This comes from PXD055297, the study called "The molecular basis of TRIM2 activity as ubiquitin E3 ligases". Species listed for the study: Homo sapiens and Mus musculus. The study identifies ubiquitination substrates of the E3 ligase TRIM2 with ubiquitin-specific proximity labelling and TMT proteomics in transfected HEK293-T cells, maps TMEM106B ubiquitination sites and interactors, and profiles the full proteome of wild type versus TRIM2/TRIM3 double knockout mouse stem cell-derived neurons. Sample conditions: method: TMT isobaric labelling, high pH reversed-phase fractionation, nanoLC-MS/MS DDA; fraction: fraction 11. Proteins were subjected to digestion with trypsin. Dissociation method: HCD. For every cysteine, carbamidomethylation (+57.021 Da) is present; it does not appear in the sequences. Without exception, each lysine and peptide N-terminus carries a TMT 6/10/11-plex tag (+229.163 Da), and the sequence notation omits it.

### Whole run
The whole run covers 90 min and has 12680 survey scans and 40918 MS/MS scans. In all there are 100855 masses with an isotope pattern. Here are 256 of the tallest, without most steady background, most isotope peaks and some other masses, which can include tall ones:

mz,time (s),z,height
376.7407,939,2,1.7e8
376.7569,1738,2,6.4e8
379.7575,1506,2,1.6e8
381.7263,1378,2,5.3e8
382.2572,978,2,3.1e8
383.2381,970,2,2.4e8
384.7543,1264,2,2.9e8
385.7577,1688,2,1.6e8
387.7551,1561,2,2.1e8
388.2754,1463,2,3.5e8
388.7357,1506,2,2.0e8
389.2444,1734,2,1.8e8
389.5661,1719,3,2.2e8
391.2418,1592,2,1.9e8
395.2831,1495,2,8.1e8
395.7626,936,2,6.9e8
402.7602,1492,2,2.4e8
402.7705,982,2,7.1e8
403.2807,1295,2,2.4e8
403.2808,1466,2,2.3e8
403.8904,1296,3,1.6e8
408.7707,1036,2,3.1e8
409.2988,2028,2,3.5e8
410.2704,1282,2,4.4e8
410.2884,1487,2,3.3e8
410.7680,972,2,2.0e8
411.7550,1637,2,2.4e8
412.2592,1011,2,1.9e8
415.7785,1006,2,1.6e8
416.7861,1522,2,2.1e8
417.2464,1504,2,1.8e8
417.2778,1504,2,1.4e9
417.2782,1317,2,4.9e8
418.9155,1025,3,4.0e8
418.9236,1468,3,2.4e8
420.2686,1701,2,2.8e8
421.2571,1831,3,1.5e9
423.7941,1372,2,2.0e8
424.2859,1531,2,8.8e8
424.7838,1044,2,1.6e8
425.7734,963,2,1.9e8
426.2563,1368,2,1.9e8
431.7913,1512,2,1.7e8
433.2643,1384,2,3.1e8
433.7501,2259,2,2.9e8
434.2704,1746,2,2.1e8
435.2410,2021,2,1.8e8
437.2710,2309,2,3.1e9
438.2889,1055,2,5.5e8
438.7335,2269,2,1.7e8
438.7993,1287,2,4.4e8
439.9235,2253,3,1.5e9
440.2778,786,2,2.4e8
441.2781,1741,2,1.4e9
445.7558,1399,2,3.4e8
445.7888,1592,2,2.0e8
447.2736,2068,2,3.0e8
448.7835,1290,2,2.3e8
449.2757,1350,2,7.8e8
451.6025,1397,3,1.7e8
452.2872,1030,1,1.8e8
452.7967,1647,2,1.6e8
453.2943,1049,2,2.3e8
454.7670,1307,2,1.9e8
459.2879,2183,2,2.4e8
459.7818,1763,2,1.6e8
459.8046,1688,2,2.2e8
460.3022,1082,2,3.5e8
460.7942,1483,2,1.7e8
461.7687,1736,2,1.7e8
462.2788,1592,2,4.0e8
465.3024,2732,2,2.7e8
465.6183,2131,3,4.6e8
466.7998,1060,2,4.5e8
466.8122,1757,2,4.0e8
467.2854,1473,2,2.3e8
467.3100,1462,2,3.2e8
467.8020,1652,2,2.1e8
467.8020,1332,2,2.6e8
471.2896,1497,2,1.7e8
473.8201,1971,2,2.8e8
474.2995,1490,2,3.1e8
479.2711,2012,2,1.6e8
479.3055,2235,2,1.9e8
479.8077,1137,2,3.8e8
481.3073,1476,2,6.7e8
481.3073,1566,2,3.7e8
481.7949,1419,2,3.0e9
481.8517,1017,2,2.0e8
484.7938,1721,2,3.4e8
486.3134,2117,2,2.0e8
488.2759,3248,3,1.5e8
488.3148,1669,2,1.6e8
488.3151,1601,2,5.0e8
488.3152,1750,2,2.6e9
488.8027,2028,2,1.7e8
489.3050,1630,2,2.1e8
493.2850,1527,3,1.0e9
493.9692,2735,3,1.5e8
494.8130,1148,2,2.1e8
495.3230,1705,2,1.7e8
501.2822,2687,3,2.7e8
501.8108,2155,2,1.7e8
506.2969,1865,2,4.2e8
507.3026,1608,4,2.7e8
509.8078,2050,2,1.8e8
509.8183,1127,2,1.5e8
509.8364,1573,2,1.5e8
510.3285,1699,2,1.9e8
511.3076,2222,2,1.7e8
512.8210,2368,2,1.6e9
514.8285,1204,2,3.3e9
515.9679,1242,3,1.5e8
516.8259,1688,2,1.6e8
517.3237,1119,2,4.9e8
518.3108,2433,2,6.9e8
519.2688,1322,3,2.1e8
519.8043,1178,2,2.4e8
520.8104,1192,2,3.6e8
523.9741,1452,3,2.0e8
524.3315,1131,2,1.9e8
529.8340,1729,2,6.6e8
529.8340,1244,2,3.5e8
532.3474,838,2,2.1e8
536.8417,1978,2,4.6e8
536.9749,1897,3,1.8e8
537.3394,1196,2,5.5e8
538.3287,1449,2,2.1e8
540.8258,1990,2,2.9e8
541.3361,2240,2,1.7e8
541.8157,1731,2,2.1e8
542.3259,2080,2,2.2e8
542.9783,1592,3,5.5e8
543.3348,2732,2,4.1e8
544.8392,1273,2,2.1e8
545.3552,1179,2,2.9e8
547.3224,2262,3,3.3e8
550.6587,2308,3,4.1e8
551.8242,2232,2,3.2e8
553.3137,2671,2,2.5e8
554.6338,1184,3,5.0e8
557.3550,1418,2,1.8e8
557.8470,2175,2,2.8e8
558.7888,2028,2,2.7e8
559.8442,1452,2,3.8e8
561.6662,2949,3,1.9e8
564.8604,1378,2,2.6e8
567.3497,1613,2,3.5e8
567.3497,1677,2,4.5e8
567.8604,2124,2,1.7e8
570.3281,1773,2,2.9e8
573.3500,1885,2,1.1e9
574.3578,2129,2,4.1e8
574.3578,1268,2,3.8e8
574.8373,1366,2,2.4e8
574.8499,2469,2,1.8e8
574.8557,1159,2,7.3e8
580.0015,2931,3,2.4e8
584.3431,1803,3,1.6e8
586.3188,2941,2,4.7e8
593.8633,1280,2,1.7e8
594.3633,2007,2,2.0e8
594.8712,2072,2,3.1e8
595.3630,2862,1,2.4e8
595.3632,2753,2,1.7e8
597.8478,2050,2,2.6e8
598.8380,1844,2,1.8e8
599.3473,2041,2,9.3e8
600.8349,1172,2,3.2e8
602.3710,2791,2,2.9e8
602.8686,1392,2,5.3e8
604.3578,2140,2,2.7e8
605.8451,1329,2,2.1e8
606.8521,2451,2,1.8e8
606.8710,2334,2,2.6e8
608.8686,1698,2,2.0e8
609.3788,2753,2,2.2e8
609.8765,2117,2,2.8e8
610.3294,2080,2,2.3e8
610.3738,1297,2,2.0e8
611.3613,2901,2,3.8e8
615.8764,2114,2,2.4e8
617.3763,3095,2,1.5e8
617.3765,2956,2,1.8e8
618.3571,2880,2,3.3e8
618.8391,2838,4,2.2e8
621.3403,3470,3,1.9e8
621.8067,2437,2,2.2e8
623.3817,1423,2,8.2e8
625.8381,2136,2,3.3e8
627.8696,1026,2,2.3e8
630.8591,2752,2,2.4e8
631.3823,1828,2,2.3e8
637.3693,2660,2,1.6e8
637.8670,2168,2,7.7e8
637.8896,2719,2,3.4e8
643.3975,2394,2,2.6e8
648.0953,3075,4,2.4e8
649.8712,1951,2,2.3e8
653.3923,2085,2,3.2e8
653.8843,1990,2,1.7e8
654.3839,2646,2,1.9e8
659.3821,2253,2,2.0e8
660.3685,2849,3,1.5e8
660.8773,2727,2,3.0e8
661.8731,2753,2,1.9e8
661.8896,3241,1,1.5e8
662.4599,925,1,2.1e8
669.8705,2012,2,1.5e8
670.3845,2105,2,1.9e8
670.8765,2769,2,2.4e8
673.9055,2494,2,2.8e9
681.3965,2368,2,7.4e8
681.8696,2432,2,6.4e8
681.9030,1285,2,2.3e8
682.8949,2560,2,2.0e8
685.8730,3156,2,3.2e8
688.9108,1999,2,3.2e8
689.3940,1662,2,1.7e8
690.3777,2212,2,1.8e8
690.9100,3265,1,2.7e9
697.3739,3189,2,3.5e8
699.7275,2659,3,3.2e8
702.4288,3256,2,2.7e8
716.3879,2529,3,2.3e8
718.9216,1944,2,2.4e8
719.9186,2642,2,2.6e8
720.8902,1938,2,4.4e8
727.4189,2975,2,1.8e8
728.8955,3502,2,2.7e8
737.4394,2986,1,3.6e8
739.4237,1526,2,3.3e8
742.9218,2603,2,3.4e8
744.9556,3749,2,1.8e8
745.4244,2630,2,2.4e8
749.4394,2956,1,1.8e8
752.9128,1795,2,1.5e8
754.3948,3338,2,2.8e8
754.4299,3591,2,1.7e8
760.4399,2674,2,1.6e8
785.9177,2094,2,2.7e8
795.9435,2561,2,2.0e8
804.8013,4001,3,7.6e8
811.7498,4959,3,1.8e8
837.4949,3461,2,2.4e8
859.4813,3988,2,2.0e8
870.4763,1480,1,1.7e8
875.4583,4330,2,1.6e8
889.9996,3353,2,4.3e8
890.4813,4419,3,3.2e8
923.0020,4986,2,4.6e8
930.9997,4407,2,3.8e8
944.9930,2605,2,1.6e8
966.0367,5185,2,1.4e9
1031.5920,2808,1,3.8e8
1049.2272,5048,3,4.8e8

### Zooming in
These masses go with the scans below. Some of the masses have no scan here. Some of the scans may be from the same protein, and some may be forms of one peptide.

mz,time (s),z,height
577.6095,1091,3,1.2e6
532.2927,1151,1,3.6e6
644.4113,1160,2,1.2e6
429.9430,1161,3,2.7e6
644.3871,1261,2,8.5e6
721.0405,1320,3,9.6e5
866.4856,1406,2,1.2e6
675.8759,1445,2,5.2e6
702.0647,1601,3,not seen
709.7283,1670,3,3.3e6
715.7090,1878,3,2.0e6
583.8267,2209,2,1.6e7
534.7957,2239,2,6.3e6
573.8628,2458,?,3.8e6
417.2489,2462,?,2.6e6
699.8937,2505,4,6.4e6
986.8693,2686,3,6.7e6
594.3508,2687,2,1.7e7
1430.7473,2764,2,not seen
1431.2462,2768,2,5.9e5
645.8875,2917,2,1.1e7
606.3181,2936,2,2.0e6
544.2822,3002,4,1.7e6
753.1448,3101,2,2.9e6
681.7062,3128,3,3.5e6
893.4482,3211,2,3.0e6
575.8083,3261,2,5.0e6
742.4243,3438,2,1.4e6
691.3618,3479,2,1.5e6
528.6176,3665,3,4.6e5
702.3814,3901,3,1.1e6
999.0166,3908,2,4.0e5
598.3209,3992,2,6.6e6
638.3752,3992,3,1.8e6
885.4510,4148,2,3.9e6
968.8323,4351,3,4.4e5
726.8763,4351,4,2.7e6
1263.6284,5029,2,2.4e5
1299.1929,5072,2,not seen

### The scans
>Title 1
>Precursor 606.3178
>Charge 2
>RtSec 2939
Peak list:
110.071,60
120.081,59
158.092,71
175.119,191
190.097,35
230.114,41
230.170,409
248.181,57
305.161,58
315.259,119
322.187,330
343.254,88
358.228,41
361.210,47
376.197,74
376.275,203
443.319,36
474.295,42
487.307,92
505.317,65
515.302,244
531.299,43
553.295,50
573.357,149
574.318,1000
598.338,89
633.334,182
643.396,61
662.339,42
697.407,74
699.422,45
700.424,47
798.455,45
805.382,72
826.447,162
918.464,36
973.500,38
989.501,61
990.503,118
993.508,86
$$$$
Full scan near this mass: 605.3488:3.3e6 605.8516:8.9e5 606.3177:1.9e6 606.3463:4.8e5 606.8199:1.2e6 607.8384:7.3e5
Fragment annotation:
y(1) +R 175.12
y(2) +F 322.19
b(1) +I 343.25
b(3) +GD 515.30
b(4) +M[+15.9949] 662.34
y(1)-NH3 158.09
y(2)-NH3 305.16
y(5)-CH4SO 633.33
y(7)-CH4SO 805.38
b(4)-CH4SO 598.34
b(5)-CH4SO 697.41
b(6)-CH4SO 826.45
a(1) 315.26
a(3) 487.31
prec-CH4SO++ 574.32
imm. F 120.08
intact tag 230.17
Plausible peptides:
1. IGDM[+15.9949]VEFR (0.99)

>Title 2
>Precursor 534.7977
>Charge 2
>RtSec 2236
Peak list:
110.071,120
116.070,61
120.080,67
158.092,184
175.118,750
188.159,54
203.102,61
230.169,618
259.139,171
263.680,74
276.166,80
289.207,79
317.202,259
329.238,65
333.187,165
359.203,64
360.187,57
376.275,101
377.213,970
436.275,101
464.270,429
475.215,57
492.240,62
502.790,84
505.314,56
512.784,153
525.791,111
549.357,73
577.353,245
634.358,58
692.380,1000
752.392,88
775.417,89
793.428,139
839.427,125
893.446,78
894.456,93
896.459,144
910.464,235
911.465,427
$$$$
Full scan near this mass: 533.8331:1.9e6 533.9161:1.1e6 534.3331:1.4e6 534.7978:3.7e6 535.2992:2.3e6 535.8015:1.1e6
Fragment annotation:
y(1) +R 175.12
y(2) +T 276.17
y(3) +T 377.21
y(4) +D 492.24
y(6) +FI 752.39
b(1) +S 317.20
b(2) +F 464.27
b(3) +I 577.35
b(4) +D 692.38
b(5) +T 793.43
y(1)-NH3 158.09
y(2)-NH3 259.14
y(3)-H2O 359.20
y(3)-NH3 360.19
y(4)-NH3 475.22
b(5)-H2O 775.42
a(1) 289.21
a(2) 436.28
a(3) 549.36
prec-H2O++ 525.79
TT internal 203.10
imm. F 120.08
intact tag 230.17
Plausible peptides:
1. SFIDTTR (0.99)

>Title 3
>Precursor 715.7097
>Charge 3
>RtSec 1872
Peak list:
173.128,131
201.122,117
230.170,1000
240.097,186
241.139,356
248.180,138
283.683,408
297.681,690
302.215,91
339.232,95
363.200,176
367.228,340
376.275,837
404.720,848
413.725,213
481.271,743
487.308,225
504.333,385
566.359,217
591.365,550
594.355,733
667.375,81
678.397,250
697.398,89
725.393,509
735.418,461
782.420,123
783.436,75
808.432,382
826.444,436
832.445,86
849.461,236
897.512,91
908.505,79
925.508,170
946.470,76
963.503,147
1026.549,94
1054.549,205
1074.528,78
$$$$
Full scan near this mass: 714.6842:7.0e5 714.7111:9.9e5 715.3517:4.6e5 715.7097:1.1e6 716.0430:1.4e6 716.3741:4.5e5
Fragment annotation:
y(1) +K 376.28
y(2) +Q 504.33
y(3) +S 591.37
y(4) +S 678.40
y(5) +G 735.42
y(6) +N 849.46
y(7) +N 963.50
b(1) +H 367.23
b(2) +N 481.27
b(2)++ 241.14
b(3) +L 594.36
b(3)++ 297.68
b(4) +M 725.39
b(4)++ 363.20
b(5) +T 826.44
b(5)++ 413.73
b(6) +V 925.51
b(7) +E 1054.55
y(2)-NH3 487.31
y(7)-NH3 946.47
y(8)-NH3 1074.53
b(5)-H2O 808.43
b(5)-H2O++ 404.72
a(1) 339.23
a(3) 566.36
a(4) 697.40
a(6) 897.51
TV-CO internal 173.13
TV internal 201.12
intact tag 230.17
Plausible peptides:
1. HNLMTVEQNNGSSQK (0.99)

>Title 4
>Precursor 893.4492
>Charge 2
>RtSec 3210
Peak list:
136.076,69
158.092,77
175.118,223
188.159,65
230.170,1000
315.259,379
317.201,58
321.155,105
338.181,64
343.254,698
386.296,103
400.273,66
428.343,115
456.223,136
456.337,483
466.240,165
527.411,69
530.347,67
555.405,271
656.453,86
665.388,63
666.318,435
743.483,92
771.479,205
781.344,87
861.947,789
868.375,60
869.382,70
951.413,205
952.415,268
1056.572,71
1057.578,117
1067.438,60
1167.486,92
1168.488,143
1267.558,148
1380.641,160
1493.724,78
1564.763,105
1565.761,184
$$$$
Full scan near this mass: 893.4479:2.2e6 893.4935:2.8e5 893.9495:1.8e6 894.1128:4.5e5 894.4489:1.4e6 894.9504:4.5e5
Fragment annotation:
y(1) +R 175.12
y(2) +Y 338.18
y(3) +Q 466.24
y(5) +AE 666.32
y(6) +D 781.34
y(7) +S 868.38
b(1) +L 343.25
b(2) +L 456.34
b(3) +V 555.41
b(4) +T 656.45
b(5) +D 771.48
y(1)-NH3 158.09
y(2)-NH3 321.16
y(8)-CH4SO 951.41
y(10)-CH4SO 1167.49
b(8)-CH4SO 1056.57
a(1) 315.26
a(2) 428.34
a(3) 527.41
a(5) 743.48
imm. Y 136.08
intact tag 230.17
Plausible peptides:
1. LLVTDM[+15.9949]SDAEQYR (0.99)

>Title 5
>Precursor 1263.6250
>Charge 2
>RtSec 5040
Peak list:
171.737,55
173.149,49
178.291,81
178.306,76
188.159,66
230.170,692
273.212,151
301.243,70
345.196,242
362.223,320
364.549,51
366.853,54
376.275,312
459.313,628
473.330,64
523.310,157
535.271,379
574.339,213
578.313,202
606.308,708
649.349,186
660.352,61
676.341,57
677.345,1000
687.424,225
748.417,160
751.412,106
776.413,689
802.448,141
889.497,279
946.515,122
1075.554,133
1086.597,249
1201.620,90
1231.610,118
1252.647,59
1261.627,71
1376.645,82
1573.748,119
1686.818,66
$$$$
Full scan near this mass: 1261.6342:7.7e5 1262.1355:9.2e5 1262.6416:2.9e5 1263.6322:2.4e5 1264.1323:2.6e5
Fragment annotation:
y(1) +K 376.28
y(2) +M[+15.9949] 523.31
b(1) +D 345.20
b(2) +W[+3.9949] 535.27
b(3) +A 606.31
b(4) +A 677.35
b(5) +V 776.41
b(6) +L 889.50
b(7) +G 946.52
b(8) +E 1075.55
b(10) +AD 1261.63
b(11) +D 1376.65
y(2)-CH4SO 459.31
y(3)-CH4SO 574.34
y(4)-CH4SO 687.42
y(5)-CH4SO 802.45
y(8)-CH4SO 1086.60
y(9)-CH4SO 1201.62
y(13)-CH4SO 1573.75
a(3) 578.31
a(4) 649.35
a(5) 748.42
intact tag 230.17
Plausible peptides:
1. DW[+3.9949]AAVLGEADDGNLDLDM[+15.9949]K (0.90)

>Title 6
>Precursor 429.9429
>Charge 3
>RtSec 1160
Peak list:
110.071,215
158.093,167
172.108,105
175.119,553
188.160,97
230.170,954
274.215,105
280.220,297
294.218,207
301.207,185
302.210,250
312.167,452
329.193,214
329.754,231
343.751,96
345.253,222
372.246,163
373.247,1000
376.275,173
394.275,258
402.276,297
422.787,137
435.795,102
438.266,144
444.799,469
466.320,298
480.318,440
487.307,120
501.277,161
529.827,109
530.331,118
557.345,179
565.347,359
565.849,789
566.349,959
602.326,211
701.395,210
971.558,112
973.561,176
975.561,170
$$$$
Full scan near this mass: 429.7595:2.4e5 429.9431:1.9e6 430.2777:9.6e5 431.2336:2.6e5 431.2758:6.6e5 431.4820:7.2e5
Fragment annotation:
y(1) +R 175.12
y(3) +PG 329.19
y(5) +TA 501.28
y(6) +T 602.33
y(7) +V 701.40
b(1)++ +K 294.22
b(2)++ +V 343.75
b(3)++ +T 394.28
b(4)++ +T 444.80
b(5)++ +A 480.32
y(1)-NH3 158.09
y(3)-NH3 312.17
b(4)-H2O++ 435.80
intact tag 230.17
Plausible peptides:
1. KVTTAPGR (0.99)

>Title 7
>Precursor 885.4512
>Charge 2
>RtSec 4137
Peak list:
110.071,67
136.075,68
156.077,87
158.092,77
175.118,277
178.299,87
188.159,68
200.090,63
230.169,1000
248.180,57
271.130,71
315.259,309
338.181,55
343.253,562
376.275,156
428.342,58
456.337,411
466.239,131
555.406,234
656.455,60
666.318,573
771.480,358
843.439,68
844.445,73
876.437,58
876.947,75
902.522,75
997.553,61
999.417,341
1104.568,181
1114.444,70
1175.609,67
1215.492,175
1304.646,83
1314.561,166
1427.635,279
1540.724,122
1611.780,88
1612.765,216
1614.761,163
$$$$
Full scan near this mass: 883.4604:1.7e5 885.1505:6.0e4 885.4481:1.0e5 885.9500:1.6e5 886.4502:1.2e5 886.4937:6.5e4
Against scan 4, the neutral mass is about 16.00 Da lighter. Shared peaks include scan 4's b(2), b(3), b(4), b(5), y(1), y(2), y(3) and y(5).
Fragment annotation:
y(1) +R 175.12
y(2) +Y 338.18
y(3) +Q 466.24
y(5) +AE 666.32
y(8) +MSD 999.42
y(9) +D 1114.44
y(10) +T 1215.49
y(11) +V 1314.56
y(12) +L 1427.64
b(1) +L 343.25
b(2) +L 456.34
b(3) +V 555.41
b(4) +T 656.46
b(5) +D 771.48
b(6) +M 902.52
b(8) +SD 1104.57
b(9) +A 1175.61
b(10) +E 1304.65
y(1)-NH3 158.09
a(1) 315.26
a(2) 428.34
prec-H2O++ 876.44
imm. Y 136.08
intact tag 230.17
prec-H2O++ isotope 876.95
Plausible peptides:
1. LLVTDMSDAEQYR (0.99)

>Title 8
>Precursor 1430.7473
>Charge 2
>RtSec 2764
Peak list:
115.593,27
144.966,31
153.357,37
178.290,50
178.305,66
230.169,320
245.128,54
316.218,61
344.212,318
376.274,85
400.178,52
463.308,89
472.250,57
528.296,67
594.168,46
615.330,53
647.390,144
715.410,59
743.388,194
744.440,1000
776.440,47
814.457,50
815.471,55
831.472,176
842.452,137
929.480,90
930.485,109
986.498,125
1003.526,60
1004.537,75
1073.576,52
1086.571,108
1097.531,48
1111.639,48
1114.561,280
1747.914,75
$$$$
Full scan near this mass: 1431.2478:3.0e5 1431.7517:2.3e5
Fragment annotation:
y(1) +K 376.27
y(2) +S 463.31
y(4) +PS 647.39
y(5) +P 744.44
y(6) +S 831.47
y(8) +NQ 1073.58
b(1) +N 344.21
b(3) +PS 528.30
b(4) +S 615.33
b(5) +Q 743.39
b(6) +V 842.45
b(7) +S 929.48
b(8) +G 986.50
b(9) +Q 1114.56
y(6)-NH3 814.46
b(9)-NH3 1097.53
a(1) 316.22
a(9) 1086.57
PF internal 245.13
PSSQ internal 400.18
QPFV internal 472.25
intact tag 230.17
Plausible peptides:
1. NPSSQVSGQPFVQTTNQSPPSSK (0.99)

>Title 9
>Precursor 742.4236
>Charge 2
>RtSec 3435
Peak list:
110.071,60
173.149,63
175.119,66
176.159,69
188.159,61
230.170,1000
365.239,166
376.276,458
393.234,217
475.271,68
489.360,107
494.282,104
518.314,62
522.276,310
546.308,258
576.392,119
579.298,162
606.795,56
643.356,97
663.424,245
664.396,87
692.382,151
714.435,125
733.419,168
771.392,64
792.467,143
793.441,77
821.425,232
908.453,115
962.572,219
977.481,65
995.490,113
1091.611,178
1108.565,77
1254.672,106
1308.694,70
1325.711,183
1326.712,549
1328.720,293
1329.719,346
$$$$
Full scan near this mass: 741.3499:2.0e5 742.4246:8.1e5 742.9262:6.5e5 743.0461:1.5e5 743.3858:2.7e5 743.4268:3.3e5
Fragment annotation:
y(1) +K 376.28
y(2) +L 489.36
y(3) +S 576.39
y(4) +S 663.42
y(5) +E 792.47
y(7) +GL 962.57
y(8) +E 1091.61
y(8)++ 546.31
b(1) +Y 393.23
b(2) +E 522.28
b(3) +G 579.30
b(4) +L 692.38
b(5) +E 821.43
b(6) +S 908.45
b(7) +S 995.49
b(8) +L 1108.57
b(7)-H2O 977.48
a(1) 365.24
a(2) 494.28
prec-H2O++ 733.42
intact tag 230.17
Plausible peptides:
1. YEGLESSLK (0.99)

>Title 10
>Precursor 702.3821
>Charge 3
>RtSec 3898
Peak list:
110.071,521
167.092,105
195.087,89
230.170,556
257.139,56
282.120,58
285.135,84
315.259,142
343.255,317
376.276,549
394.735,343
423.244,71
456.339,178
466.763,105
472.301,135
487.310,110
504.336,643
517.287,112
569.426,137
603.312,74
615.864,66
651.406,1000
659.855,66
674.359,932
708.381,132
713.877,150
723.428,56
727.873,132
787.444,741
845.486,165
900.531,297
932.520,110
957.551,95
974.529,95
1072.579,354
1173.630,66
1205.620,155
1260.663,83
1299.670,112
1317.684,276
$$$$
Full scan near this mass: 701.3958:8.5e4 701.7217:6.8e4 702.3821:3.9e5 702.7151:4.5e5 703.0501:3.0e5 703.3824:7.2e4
Fragment annotation:
y(1) +K 376.28
y(2) +Q 504.34
y(3) +F 651.41
y(4)++ +H 394.74
y(5) +G 845.49
y(5)++ 423.24
y(6) +S 932.52
y(6)++ 466.76
y(7)++ +T 517.29
y(9) +GD 1205.62
y(9)++ 603.31
y(10)++ +I 659.86
b(1) +L 343.26
b(2) +E 472.30
b(4) +SD 674.36
b(5) +I 787.44
b(6) +I 900.53
b(7) +G 957.55
b(8) +D 1072.58
b(9) +T 1173.63
b(10) +S 1260.66
b(11) +G 1317.68
b(12)++ +H 727.87
y(2)-NH3 487.31
b(11)-H2O 1299.67
a(1) 315.26
GH-CO internal 167.09
GH internal 195.09
HF-CO internal 257.14
SGH internal 282.12
HF internal 285.14
imm. H 110.07
intact tag 230.17
Plausible peptides:
1. LESDIIGDTSGHFQK (0.99)

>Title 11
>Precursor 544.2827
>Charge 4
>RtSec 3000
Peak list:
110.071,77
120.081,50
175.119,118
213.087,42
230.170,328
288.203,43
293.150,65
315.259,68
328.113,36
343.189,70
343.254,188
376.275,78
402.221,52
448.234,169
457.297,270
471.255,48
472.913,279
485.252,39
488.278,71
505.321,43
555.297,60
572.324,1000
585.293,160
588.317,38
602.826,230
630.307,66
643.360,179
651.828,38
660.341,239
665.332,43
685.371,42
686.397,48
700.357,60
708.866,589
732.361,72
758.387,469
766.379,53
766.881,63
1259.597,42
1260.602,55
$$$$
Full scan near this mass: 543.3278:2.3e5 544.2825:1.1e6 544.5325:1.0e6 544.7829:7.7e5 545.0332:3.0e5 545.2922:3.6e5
Fragment annotation:
y(1) +R 175.12
y(2) +L 288.20
y(3) +C 448.23
y(4) +H 585.29
y(4)++ 293.15
y(5) +F 732.36
y(7)++ +DK 602.83
y(7)+++ 402.22
y(8)++ +D 660.34
y(9)++ +P 708.87
y(9)+++ 472.91
y(10)++ +D 766.38
b(1) +L 343.25
b(2) +N 457.30
b(3) +D 572.32
b(4) +A 643.36
b(5) +D 758.39
y(8)-NH3++ 651.83
y(9)-NH3++ 700.36
b(3)-NH3 555.30
a(1) 315.26
DP internal 213.09
DPD internal 328.11
DDK internal 588.32
PDDK internal 685.37
imm. H 110.07
imm. F 120.08
intact tag 230.17
y(10)++ isotope 766.88
Plausible peptides:
1. LNDADPDDKFHCLR (0.99)

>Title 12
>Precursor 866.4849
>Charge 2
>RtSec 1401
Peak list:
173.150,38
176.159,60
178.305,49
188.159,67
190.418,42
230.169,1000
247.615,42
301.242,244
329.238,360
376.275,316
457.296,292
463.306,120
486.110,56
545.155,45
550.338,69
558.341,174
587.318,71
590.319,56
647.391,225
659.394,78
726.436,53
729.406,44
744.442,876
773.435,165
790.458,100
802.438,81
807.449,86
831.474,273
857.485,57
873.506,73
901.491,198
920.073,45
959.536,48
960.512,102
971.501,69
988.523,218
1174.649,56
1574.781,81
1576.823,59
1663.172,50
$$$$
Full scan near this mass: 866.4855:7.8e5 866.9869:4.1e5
Relative to scan 8, this peptide measures about 1128.52 Da lighter. Shared peaks include scan 8's y(1), y(2), y(4), y(5) and y(6).
Fragment annotation:
y(1) +K 376.28
y(2) +S 463.31
y(3) +S 550.34
y(4) +P 647.39
y(5) +P 744.44
y(6) +S 831.47
y(7) +Q 959.54
b(1) +V 329.24
b(2) +Q 457.30
b(3) +T 558.34
b(4) +T 659.39
b(5) +N 773.44
b(6) +Q 901.49
b(7) +S 988.52
y(5)-H2O 726.44
b(7)-NH3 971.50
a(1) 301.24
prec-H2O++ 857.49
intact tag 230.17
Plausible peptides:
1. VQTTNQSPPSSK (0.99)

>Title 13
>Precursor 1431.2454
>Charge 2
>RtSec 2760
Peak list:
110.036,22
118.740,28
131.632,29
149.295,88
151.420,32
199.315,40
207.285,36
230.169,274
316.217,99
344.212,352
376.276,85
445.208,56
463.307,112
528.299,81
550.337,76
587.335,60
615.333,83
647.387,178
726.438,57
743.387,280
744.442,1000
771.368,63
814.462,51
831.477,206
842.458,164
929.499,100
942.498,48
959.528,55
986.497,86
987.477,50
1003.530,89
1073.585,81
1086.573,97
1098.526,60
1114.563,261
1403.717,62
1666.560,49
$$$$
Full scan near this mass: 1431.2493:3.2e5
Fragment annotation:
y(1) +K 376.28
y(2) +S 463.31
y(3) +S 550.34
y(4) +P 647.39
y(5) +P 744.44
y(6) +S 831.48
y(7) +Q 959.53
y(8) +N 1073.59
y(11) +QTT 1403.72
b(1) +N 344.21
b(3) +PS 528.30
b(4) +S 615.33
b(5) +Q 743.39
b(6) +V 842.46
b(7) +S 929.50
b(8) +G 986.50
b(9) +Q 1114.56
y(5)-H2O 726.44
y(6)-NH3 814.46
y(7)-NH3 942.50
a(1) 316.22
a(4) 587.34
a(9) 1086.57
intact tag 230.17
Plausible peptides:
1. NPSSQVSGQPFVQTTNQSPPSSK with an M+1 precursor (0.99)

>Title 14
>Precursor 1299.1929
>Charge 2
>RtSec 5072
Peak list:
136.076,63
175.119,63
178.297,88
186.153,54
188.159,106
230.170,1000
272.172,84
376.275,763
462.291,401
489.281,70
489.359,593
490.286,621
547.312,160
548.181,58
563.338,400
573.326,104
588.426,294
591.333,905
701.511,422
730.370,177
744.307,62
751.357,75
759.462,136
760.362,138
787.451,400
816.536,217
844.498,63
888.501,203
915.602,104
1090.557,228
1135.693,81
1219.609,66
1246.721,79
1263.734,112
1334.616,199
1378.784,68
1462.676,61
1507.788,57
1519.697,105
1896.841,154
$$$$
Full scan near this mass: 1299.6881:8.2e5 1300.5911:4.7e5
Fragment annotation:
y(1) +K 376.28
y(2) +I 489.36
y(3) +V 588.43
y(4) +L 701.51
y(5) +D 816.54
y(6) +V 915.60
y(8) +GY 1135.69
y(9) +Q 1263.73
y(10) +D 1378.78
b(2) +PY 490.29
b(3) +T 591.33
b(5) +PV 787.45
b(6) +T 888.50
b(8) +SD 1090.56
b(9) +E 1219.61
b(10) +D 1334.62
b(11) +Q 1462.68
b(12) +G 1519.70
b(15) +YVD 1896.84
y(9)-NH3 1246.72
b(3)-H2O 573.33
a(2) 462.29
a(3) 563.34
a(5) 759.46
imm. Y 136.08
intact tag 230.17
Plausible peptides:
1. PYTPVTSDEDQGYVDLVIK (0.99)

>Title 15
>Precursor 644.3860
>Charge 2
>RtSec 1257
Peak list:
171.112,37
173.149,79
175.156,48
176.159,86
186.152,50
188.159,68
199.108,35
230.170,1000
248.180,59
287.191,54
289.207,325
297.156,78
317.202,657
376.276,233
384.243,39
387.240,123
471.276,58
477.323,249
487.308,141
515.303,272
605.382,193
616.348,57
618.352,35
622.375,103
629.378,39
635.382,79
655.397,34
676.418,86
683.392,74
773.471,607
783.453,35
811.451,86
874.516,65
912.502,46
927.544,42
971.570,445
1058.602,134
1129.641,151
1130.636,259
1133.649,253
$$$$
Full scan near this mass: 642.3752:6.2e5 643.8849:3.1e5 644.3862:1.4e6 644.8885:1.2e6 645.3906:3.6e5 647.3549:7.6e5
Fragment annotation:
y(1) +K 376.28
y(2) +T 477.32
y(3) +Q 605.38
y(4) +A 676.42
y(5) +P 773.47
y(5)++ 387.24
y(6) +T 874.52
y(7) +P 971.57
b(1) +S 317.20
b(3) +PT 515.30
b(5) +PA 683.39
b(6) +Q 811.45
b(7) +T 912.50
a(1) 289.21
a(3) 487.31
a(5) 655.40
a(6) 783.45
prec-H2O++ 635.38
PT-CO internal 171.11
PT internal 199.11
PAQ internal 297.16
intact tag 230.17
Plausible peptides:
1. SPTPAQTK (0.99)

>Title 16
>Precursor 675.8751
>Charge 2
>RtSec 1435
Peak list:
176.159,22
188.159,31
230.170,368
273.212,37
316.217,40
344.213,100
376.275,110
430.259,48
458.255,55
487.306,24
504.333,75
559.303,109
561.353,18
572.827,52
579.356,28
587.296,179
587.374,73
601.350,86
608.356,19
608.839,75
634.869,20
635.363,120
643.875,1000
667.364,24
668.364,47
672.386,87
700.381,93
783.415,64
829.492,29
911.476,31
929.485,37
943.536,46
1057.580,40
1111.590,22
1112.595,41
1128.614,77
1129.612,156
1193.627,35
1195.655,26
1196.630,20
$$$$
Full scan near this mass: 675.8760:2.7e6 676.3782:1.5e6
Fragment annotation:
y(1) +K 376.28
y(2) +Q 504.33
b(1) +N 344.21
b(2) +N 458.26
b(3) +E 587.30
b(4) +L 700.38
y(2)-NH3 487.31
y(3)-CH4SO 587.37
y(5)-CH4SO 829.49
y(6)-CH4SO 943.54
b(5)-CH4SO 783.42
b(6)-CH4SO 911.48
a(1) 316.22
a(2) 430.26
a(3) 559.30
a(4) 672.39
prec-CH4SO++ 643.88
prec-NH3++ 667.36
intact tag 230.17
Plausible peptides:
1. NNELM[+15.9949]QK (0.99)

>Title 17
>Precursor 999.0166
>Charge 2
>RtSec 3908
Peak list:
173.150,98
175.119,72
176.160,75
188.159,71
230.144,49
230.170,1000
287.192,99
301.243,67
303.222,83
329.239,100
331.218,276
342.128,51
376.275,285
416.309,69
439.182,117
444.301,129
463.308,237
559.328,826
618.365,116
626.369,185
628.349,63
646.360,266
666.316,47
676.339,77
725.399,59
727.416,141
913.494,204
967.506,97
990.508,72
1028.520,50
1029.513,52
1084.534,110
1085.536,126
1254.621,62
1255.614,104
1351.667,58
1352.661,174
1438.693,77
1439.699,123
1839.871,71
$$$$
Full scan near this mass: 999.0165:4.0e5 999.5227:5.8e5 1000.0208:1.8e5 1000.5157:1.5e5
Fragment annotation:
y(1) +K 376.28
y(2) +S 463.31
y(3) +Y 626.37
y(4) +T 727.42
y(5) +W 913.49
y(6) +D 1028.52
y(8) +PE 1254.62
y(9) +P 1351.67
y(9)++ 676.34
y(10) +S 1438.69
b(1) +T 331.22
b(2) +L 444.30
b(3) +D 559.33
b(4) +S 646.36
b(8) 1084.53
b(4)-H2O 628.35
b(5)-H2O 725.40
a(1) 303.22
a(2) 416.31
a(4) 618.37
prec-NH3++ 990.51
PED internal 342.13
PPED internal 439.18
intact tag 230.17
b(8) isotope 1085.54
y(10) isotope 1439.70
Plausible peptides:
1. TLDSPPEDWTYSK (0.99)

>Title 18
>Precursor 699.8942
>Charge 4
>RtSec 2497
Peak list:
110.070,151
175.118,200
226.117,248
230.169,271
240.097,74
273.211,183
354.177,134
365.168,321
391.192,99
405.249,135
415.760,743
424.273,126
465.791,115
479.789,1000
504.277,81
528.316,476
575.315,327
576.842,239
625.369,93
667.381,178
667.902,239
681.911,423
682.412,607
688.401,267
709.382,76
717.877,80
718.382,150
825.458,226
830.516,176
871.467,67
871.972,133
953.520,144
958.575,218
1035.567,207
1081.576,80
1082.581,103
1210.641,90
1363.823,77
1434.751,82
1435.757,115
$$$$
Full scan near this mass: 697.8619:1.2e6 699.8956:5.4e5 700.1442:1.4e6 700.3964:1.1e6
Fragment annotation:
y(1) +R 175.12
y(3) +SE 391.19
y(4) +L 504.28
y(5) +A 575.32
y(6) +L 688.40
y(7) +H 825.46
y(8) +Q 953.52
y(9) +Q 1081.58
y(12) +PQQ 1434.75
y(12)++ 717.88
y(15)++ +PPL 871.47
b(3) +KQD 830.52
b(3)++ 415.76
b(4) +Q 958.58
b(4)++ 479.79
b(5)++ +P 528.32
b(6)++ +P 576.84
b(7)++ +P 625.37
b(8)++ +L 681.91
QP internal 226.12
PQQ internal 354.18
PPPL internal 405.25
imm. H 110.07
intact tag 230.17
b(8)++ isotope 682.41
y(15)++ isotope 871.97
y(9) isotope 1082.58
y(12) isotope 1435.76
Plausible peptides:
1. KQDQPPPLPQQQQHLALSER (0.99)

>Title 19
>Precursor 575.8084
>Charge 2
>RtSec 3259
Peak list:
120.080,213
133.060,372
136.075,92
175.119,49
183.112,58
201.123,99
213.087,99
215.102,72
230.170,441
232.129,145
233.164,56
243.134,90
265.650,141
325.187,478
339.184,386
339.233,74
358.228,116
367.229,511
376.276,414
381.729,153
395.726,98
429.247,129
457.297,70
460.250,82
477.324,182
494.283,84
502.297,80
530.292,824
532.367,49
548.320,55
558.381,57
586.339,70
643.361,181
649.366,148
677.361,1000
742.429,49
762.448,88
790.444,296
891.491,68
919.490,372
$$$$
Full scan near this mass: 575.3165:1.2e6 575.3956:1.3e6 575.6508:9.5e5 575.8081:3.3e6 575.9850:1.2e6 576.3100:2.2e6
Fragment annotation:
y(1) +N 133.06
y(2) +V 232.13
b(1) +H 367.23
b(2) +Y 530.29
b(3) +F 677.36
b(4) +I 790.44
b(4)++ 395.73
b(5) +E 919.49
b(5)++ 460.25
y(2)-NH3 215.10
a(1) 339.23
a(2) 502.30
a(3) 649.37
a(4) 762.45
a(5) 891.49
IE internal 243.13
imm. F 120.08
imm. Y 136.08
intact tag 230.17
Plausible peptides:
1. HYFIEVN (0.99)

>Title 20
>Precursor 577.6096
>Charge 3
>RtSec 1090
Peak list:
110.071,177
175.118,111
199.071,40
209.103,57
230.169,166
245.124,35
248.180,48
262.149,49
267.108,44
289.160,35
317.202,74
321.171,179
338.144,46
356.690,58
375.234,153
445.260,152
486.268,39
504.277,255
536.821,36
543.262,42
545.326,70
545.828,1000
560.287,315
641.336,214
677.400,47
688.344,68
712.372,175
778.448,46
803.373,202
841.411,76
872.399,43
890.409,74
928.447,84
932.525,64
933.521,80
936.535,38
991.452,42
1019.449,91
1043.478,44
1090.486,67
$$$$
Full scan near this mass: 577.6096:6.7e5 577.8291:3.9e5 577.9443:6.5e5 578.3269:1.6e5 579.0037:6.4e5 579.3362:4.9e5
Fragment annotation:
y(1) +R 175.12
y(2) +S 262.15
y(3) +L 375.23
y(4) +E 504.28
y(5) +H 641.34
y(5)++ 321.17
y(6) +A 712.37
y(6)++ 356.69
y(7) +E 841.41
y(8) +S 928.45
y(9) +D 1043.48
b(1) +S 317.20
b(2) +Q 445.26
b(3) +D 560.29
b(4) +Q 688.34
b(5) +D 803.37
b(6) +S 890.41
b(7) +E 1019.45
b(8) +A 1090.49
y(2)-NH3 245.12
y(4)-H2O 486.27
b(3)-NH3 543.26
b(6)-H2O 872.40
a(7) 991.45
AH internal 209.10
HE internal 267.11
EAH internal 338.14
imm. H 110.07
intact tag 230.17
Plausible peptides:
1. SQDQDSEAHELSR (0.99)

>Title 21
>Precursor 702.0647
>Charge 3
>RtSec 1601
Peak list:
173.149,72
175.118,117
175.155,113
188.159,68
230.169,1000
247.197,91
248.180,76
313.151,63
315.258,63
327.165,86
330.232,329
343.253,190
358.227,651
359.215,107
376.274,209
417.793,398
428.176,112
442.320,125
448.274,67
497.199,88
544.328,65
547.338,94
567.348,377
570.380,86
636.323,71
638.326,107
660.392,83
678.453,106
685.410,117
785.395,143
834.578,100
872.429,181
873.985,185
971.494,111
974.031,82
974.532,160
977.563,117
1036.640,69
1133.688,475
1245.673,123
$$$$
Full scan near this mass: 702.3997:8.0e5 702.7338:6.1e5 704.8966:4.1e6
Fragment annotation:
y(1) +K 376.27
y(3) +TK 834.58
y(3)++ 417.79
y(5) +SD 1036.64
y(6) +P 1133.69
y(6)++ 567.35
y(8)++ +SV 660.39
y(12)++ 873.99
b(1) +Q 358.23
b(5) 785.40
b(6) +S 872.43
b(7) +V 971.49
a(1) 330.23
PSQ internal 313.15
PSQD internal 428.18
intact tag 230.17
Plausible peptides:
1. QPSQDSVPSDTKK (0.99)

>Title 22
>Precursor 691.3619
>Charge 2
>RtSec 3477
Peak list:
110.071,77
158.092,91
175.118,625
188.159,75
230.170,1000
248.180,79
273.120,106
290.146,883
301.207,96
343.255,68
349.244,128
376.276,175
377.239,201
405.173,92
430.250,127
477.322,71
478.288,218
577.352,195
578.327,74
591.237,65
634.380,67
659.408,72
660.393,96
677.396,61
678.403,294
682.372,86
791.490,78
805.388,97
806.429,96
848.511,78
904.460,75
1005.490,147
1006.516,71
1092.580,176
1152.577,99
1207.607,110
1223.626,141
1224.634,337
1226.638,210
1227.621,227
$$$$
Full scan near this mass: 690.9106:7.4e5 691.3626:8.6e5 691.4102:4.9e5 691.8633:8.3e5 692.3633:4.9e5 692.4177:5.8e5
Fragment annotation:
y(1) +R 175.12
y(2) +D 290.15
y(3) +D 405.17
y(5) +GE 591.24
y(9) 1005.49
b(1) +F 377.24
b(2) +T 478.29
b(3) +V 577.35
b(4) +T 678.40
b(5) +I 791.49
b(6) +G 848.51
b(8) +ED 1092.58
b(9) +D 1207.61
y(1)-NH3 158.09
y(2)-NH3 273.12
b(4)-H2O 660.39
a(1) 349.24
intact tag 230.17
Plausible peptides:
1. FTVTIGEDDR (0.99)

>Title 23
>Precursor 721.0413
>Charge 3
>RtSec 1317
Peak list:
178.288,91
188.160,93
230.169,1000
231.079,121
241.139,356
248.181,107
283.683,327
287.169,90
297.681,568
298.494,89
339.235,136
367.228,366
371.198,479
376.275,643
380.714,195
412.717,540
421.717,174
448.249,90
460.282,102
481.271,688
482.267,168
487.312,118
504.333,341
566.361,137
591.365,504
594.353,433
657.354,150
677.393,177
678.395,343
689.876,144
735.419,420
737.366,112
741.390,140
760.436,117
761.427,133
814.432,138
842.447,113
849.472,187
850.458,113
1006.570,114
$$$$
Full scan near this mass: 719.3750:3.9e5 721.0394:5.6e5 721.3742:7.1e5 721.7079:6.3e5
Against scan 3, the neutral mass is about 15.99 Da heavier. The peaks in common include that scan's b(2)++, b(3), b(3)++, y(1), y(2), y(3), y(4) and y(5). Moved by the same mass, divided by the ion's charge: scan 3's b(4) to 741.39, b(4)++ to 371.20.
Fragment annotation:
y(1) +K 376.28
y(2) +Q 504.33
y(3) +S 591.37
y(4) +S 678.40
y(5) +G 735.42
b(1) +H 367.23
b(2) +N 481.27
b(2)++ 241.14
b(3) +L 594.35
b(3)++ 297.68
b(4) +M[+15.9949] 741.39
b(4)++ 371.20
y(2)-NH3 487.31
b(4)-CH4SO 677.39
b(5)-H2O++ 412.72
a(1) 339.24
a(3) 566.36
intact tag 230.17
Plausible peptides:
1. HNLM[+15.9949]TVEQNNGSSQK (0.99)

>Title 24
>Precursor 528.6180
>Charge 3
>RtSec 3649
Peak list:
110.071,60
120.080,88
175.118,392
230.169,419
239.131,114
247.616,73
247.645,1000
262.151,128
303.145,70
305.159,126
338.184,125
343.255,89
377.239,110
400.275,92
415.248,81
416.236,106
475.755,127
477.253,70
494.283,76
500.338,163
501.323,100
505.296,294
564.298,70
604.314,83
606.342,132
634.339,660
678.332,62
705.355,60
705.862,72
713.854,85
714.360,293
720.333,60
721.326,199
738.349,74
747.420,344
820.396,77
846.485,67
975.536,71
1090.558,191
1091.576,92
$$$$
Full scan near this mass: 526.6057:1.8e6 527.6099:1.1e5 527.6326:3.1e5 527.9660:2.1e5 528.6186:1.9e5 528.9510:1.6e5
Fragment annotation:
y(1) +R 175.12
y(3) +YR 494.28
y(3)++ 247.65
y(4)++ +D 305.16
y(5) +E 738.35
y(7)++ +LV 475.76
y(9)++ +QE 604.31
b(1) +F 377.24
b(2) +Q 505.30
b(3) +E 634.34
b(4) +L 747.42
b(5) +V 846.49
b(6) +E 975.54
b(7) +D 1090.56
b(9)++ +YR 705.36
y(3)-NH3 477.25
y(3)-NH3++ 239.13
y(5)-H2O 720.33
y(5)-NH3 721.33
y(6)-NH3 820.40
a(3) 606.34
imm. F 120.08
intact tag 230.17
b(9)++ isotope 705.86
Plausible peptides:
1. FQELVEDYRR (0.99)

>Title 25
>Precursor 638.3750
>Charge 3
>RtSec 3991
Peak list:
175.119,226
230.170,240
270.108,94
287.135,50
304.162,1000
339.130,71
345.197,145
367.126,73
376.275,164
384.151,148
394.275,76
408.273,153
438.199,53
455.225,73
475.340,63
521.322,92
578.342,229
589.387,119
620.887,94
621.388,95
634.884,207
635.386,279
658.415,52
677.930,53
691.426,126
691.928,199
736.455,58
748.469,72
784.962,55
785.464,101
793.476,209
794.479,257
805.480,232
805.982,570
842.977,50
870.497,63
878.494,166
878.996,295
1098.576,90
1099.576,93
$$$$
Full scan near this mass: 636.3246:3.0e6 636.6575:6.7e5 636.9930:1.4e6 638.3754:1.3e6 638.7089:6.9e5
Fragment annotation:
y(1) +R 175.12
y(2) +E 304.16
y(9) 1098.58
y(11)++ +IK 784.96
b(1) +D 345.20
b(3)++ +IK 408.27
b(5)++ +PE 521.32
b(6)++ +N 578.34
b(7)++ +L 634.88
b(8)++ +L 691.43
b(10)++ +LD 805.48
y(2)-NH3 287.14
intact tag 230.17
b(7)++ isotope 635.39
b(8)++ isotope 691.93
y(11)++ isotope 785.46
y(9) isotope 1099.58
Plausible peptides:
1. DIKPENLLLDER (0.50)
2. DLKPENLLLDER (0.50)
Leucine and isoleucine cannot be told apart here.

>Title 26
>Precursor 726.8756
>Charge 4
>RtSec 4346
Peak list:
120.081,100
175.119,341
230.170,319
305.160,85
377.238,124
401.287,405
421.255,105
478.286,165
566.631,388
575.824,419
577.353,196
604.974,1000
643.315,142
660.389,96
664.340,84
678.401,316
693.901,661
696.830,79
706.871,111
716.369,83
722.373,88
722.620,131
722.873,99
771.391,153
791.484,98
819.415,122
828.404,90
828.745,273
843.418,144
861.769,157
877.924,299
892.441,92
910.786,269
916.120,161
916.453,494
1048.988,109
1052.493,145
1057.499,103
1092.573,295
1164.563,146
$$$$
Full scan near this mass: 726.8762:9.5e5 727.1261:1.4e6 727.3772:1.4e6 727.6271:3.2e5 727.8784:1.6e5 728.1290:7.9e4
Against scan 22, the neutral mass is about 1522.76 Da heavier. Recurring here: that scan's b(1), b(2), b(3), b(4), b(5), b(8) and y(1).
Fragment annotation:
y(1) +R 175.12
y(3) +VF 421.26
y(5) +NE 664.34
y(7)++ +KE 575.82
y(9)++ +FD 706.87
y(10)++ +E 771.39
y(11)+++ +R 566.63
y(12)+++ +D 604.97
y(13)+++ +D 643.32
y(15)++ +GE 1057.50
y(17)++ +TI 1164.56
y(19)+++ +TV 843.42
b(1) +F 377.24
b(2) +T 478.29
b(3) +V 577.35
b(4) +T 678.40
b(5) +I 791.48
b(8) +GED 1092.57
b(13)++ 877.92
b(17)+++ 828.75
b(18)+++ +V 861.77
b(19)+++ +F 910.79
y(2)-NH3 305.16
y(15)-NH3++ 1048.99
b(4)-H2O 660.39
prec-H2O++++ 722.37
prec-NH3++++ 722.62
imm. F 120.08
intact tag 230.17
prec-NH3++++ isotope 722.87
Plausible peptides:
1. FTVTIGEDDREFDKENEVFR (0.99)

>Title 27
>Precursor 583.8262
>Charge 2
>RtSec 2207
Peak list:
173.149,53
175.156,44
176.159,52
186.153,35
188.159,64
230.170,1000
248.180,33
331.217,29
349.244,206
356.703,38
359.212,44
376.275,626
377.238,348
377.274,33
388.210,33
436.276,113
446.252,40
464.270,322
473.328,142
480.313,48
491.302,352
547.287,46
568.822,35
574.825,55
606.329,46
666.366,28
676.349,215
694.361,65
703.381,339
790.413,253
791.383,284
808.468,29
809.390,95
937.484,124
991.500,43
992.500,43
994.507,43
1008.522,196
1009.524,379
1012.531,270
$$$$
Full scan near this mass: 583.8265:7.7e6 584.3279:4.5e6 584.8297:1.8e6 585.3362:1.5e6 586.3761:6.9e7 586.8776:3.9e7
Fragment annotation: -
Plausible peptides: not identified

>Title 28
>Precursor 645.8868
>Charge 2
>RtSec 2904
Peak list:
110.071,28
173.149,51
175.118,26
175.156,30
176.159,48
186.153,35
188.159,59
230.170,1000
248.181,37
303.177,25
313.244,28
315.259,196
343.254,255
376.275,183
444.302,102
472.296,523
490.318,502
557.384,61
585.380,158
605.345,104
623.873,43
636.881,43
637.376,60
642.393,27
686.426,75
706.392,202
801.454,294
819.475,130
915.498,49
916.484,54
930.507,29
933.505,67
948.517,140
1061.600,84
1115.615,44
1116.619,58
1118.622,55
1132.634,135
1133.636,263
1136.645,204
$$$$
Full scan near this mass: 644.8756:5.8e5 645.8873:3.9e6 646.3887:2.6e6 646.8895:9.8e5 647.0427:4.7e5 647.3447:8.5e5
Fragment annotation:
y(1) +K 376.28
y(2) +N 490.32
y(3) +D 605.35
y(4) +T 706.39
y(5) +I 819.48
y(6) +E 948.52
b(1) +L 343.25
b(2) +E 472.30
b(3) +I 585.38
b(4) +T 686.43
b(5) +D 801.45
b(6) +N 915.50
y(6)-H2O 930.51
a(1) 315.26
a(2) 444.30
a(3) 557.38
prec-H2O++ 636.88
prec-NH3++ 637.38
intact tag 230.17
Plausible peptides:
1. LEITDNK (0.99)

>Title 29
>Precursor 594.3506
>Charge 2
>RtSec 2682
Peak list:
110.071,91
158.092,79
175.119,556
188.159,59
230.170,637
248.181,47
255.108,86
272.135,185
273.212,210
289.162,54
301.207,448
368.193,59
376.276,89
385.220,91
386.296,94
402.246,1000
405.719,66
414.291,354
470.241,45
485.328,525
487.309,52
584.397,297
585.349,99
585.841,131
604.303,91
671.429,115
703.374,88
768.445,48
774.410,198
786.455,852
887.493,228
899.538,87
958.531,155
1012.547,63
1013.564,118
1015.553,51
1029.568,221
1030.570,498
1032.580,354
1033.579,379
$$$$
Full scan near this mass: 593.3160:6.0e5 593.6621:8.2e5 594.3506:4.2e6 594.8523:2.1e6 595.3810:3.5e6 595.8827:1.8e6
Fragment annotation:
y(1) +R 175.12
y(2) +N 289.16
y(3) +L 402.25
y(5) +SD 604.30
y(6) +V 703.37
y(7) +A 774.41
y(8) +L 887.49
b(1) +A 301.21
b(2) +L 414.29
b(3) +A 485.33
b(4) +V 584.40
b(5) +S 671.43
b(6) +D 786.46
b(7) +L 899.54
y(1)-NH3 158.09
y(2)-NH3 272.14
y(3)-NH3 385.22
b(6)-H2O 768.45
a(1) 273.21
a(2) 386.30
prec-H2O++ 585.35
prec-NH3++ 585.84
intact tag 230.17
Plausible peptides:
1. ALAVSDLNR (0.99)

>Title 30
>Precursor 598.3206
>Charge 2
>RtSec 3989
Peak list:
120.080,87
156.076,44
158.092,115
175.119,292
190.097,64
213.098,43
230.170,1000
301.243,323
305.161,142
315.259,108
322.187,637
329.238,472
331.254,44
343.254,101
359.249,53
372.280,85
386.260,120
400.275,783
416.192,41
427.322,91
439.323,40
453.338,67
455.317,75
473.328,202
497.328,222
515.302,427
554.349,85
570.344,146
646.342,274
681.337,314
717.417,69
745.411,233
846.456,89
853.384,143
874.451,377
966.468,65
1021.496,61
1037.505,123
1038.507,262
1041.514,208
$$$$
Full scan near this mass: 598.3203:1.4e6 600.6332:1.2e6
Relative to scan 1, the neutral mass is about 15.99 Da lighter. The peaks in common include scan 1's b(1), b(3), y(1) and y(2). Moved by the same mass: that scan's b(4) to 646.34.
Fragment annotation:
y(1) +R 175.12
y(2) +F 322.19
y(5) +MVE 681.34
y(7) +GD 853.38
b(1) +I 343.25
b(2) +G 400.28
b(3) +D 515.30
b(4) +M 646.34
b(5) +V 745.41
b(6) +E 874.45
y(1)-NH3 158.09
y(2)-NH3 305.16
a(1) 315.26
a(2) 372.28
a(5) 717.42
a(6) 846.46
imm. F 120.08
intact tag 230.17
Plausible peptides:
1. IGDMVEFR (0.99)

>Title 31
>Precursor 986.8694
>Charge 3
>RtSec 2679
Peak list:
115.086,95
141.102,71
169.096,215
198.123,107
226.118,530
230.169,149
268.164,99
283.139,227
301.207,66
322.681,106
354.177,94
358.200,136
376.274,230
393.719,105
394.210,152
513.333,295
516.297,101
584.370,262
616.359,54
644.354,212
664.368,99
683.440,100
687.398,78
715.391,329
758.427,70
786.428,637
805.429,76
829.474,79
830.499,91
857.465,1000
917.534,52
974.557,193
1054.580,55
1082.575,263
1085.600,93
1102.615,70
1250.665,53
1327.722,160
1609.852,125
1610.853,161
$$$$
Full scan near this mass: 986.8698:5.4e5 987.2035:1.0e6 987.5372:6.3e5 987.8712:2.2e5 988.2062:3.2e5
Fragment annotation:
y(1) +K 376.27
y(2) +H 513.33
y(3) +A 584.37
y(4) +V 683.44
y(5) +F 830.50
y(6) +S 917.53
y(7) +G 974.56
y(8) +Q 1102.62
y(10) +PQ 1327.72
y(10)++ 664.37
y(13) +PGQ 1609.85
y(13)++ 805.43
b(1) +A 301.21
b(3) +SQ 516.30
b(4) +Q 644.35
b(5) +A 715.39
b(6) +A 786.43
b(7) +A 857.47
b(9) +PQ 1082.58
b(11) +PA 1250.67
y(8)-NH3 1085.60
a(4) 616.36
a(5) 687.40
a(7) 829.47
a(9) 1054.58
AP-CO internal 141.10
AP internal 169.10
PQ-CO internal 198.12
PQ internal 226.12
PAV internal 268.16
PGQ internal 283.14
QPQ internal 354.18
APQP internal 394.21
intact tag 230.17
y(13) isotope 1610.85
Plausible peptides:
1. ASQQAAAPQPAVPGQPQQGSFVAHK (0.99)

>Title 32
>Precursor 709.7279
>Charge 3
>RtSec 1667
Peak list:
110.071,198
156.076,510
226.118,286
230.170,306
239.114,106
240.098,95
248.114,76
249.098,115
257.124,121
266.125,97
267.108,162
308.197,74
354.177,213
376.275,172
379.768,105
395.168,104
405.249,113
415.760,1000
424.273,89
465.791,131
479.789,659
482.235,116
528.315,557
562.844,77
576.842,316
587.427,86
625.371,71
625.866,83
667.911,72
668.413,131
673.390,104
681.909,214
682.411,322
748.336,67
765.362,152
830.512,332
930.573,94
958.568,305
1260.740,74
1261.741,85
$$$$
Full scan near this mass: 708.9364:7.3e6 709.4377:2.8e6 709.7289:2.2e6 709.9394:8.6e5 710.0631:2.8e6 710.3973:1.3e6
Relative to scan 18, the neutral mass is about 669.39 Da lighter. Shared peaks include scan 18's b(3), b(3)++, b(4), b(4)++, b(5)++, b(6)++, b(7)++ and b(8)++. Moved by the same mass: that scan's y(7) to 156.08 (y(1) here), y(12) to 765.36 (y(6) here).
Fragment annotation:
y(1) +H 156.08
y(6) 765.36
b(1) +K 587.43
b(3) +QD 830.51
b(3)++ 415.76
b(4) +Q 958.57
b(4)++ 479.79
b(5)++ +P 528.32
b(6)++ +P 576.84
b(7)++ +P 625.37
b(8)++ +L 681.91
y(2)-H2O 266.13
y(2)-NH3 267.11
y(3)-NH3 395.17
y(6)-NH3 748.34
a(4) 930.57
QP internal 226.12
QQ internal 257.12
PPL internal 308.20
PQQ internal 354.18
PPPL internal 405.25
PQQQ internal 482.24
imm. H 110.07
intact tag 230.17
b(8)++ isotope 682.41
Plausible peptides:
1. KQDQPPPLPQQQQH (0.99)

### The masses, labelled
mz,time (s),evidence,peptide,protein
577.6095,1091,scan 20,SQDQDSEAHELSR,Zc3h18
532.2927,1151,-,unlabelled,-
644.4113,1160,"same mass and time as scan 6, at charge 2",KVTTAPGR,Hmga1
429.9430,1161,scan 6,KVTTAPGR,Hmga1
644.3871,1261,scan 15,SPTPAQTK,Zc3h18
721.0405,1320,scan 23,HNLM[+15.9949]TVEQNNGSSQK,Prp4k
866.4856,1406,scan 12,VQTTNQSPPSSK,Mtpap
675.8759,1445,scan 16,NNELM[+15.9949]QK,Prp4k
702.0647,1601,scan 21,QPSQDSVPSDTKK,Rbm19
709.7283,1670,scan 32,KQDQPPPLPQQQQH,Prr3
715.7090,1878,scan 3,HNLMTVEQNNGSSQK,Prp4k
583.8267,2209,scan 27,unlabelled,-
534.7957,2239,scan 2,SFIDTTR,Rbm19
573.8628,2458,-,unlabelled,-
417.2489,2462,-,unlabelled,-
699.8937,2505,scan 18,KQDQPPPLPQQQQHLALSER,Prr3
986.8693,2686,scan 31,ASQQAAAPQPAVPGQPQQGSFVAHK,Zc3h18
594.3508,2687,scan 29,ALAVSDLNR,Pc
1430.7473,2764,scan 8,NPSSQVSGQPFVQTTNQSPPSSK,Mtpap
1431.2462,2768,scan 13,NPSSQVSGQPFVQTTNQSPPSSK with an M+1 precursor,Mtpap
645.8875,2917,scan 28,LEITDNK,Prp4k
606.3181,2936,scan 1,IGDM[+15.9949]VEFR,Cyb5r1
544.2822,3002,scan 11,LNDADPDDKFHCLR,Prp4k
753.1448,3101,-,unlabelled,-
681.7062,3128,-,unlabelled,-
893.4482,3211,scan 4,LLVTDM[+15.9949]SDAEQYR,Hat1
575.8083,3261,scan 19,HYFIEVN,Pc
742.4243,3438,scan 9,YEGLESSLK,Mia2
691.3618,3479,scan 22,FTVTIGEDDR,Zc3h18
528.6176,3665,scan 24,FQELVEDYRR,Hat1
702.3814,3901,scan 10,LESDIIGDTSGHFQK,Anxa6
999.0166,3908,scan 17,TLDSPPEDWTYSK,Cyb5r1
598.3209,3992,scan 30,IGDMVEFR,Cyb5r1
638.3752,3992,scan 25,DIKPENLLLDER (I or L uncertain),Brsk2 (or a close relative)
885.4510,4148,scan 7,LLVTDMSDAEQYR,Hat1
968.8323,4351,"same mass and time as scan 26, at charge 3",FTVTIGEDDREFDKENEVFR,Zc3h18
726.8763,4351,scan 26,FTVTIGEDDREFDKENEVFR,Zc3h18
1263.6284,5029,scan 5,DW[+3.9949]AAVLGEADDGNLDLDM[+15.9949]K,Mia2
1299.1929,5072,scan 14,PYTPVTSDEDQGYVDLVIK,Cyb5r1

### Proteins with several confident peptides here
- Scans 1, 14, 17 and 30: 3 peptides of NADH-cytochrome b5 reductase 1 (Cyb5r1, Q9DB73). These scans cover residues 97-115, 140-147 and 242-254 of its 305 residues.
- Scans 2 and 21: 2 peptides of Probable RNA-binding protein 19 (Rbm19, Q8R3C6). These scans cover residues 65-71 and 101-113 of its 952 residues.
- Scans 3, 11, 16, 23 and 28: 4 peptides of Serine/threonine-protein kinase PRP4 homolog (Prp4k, Q61136). These scans cover residues 172-178, 611-625, 721-727 and 739-752 of its 1007 residues.
- Scans 4, 7 and 24: 2 peptides of Histone acetyltransferase type B catalytic subunit (Hat1, Q8BY71). These scans cover residues 334-346 and 399-408 of its 416 residues.
- Scans 5 and 9: 2 peptides of Melanoma inhibitory activity protein 2 (Mia2, Q91ZV0). These scans cover residues 693-701 and 873-891 of its 1396 residues.
- Scans 8, 12 and 13: 2 peptides of Poly(A) RNA polymerase, mitochondrial (Mtpap, Q9D0D3). These scans cover residues 155-177 of its 585 residues.
- Scans 15, 20, 22, 26 and 31: 5 peptides of Zinc finger CCCH domain-containing protein 18 (Zc3h18, Q0P678). These scans cover residues 75-87, 326-345, 742-749 and 786-810 of its 948 residues.
- Scans 18 and 32: 2 peptides of Proline-rich protein 3 (Prr3, Q811B5). These scans cover residues 6-25 of its 190 residues.
- Scans 19 and 29: 2 peptides of Pyruvate carboxylase, mitochondrial (Pc, Q05920). These scans cover residues 320-326 and 1062-1070 of its 1178 residues.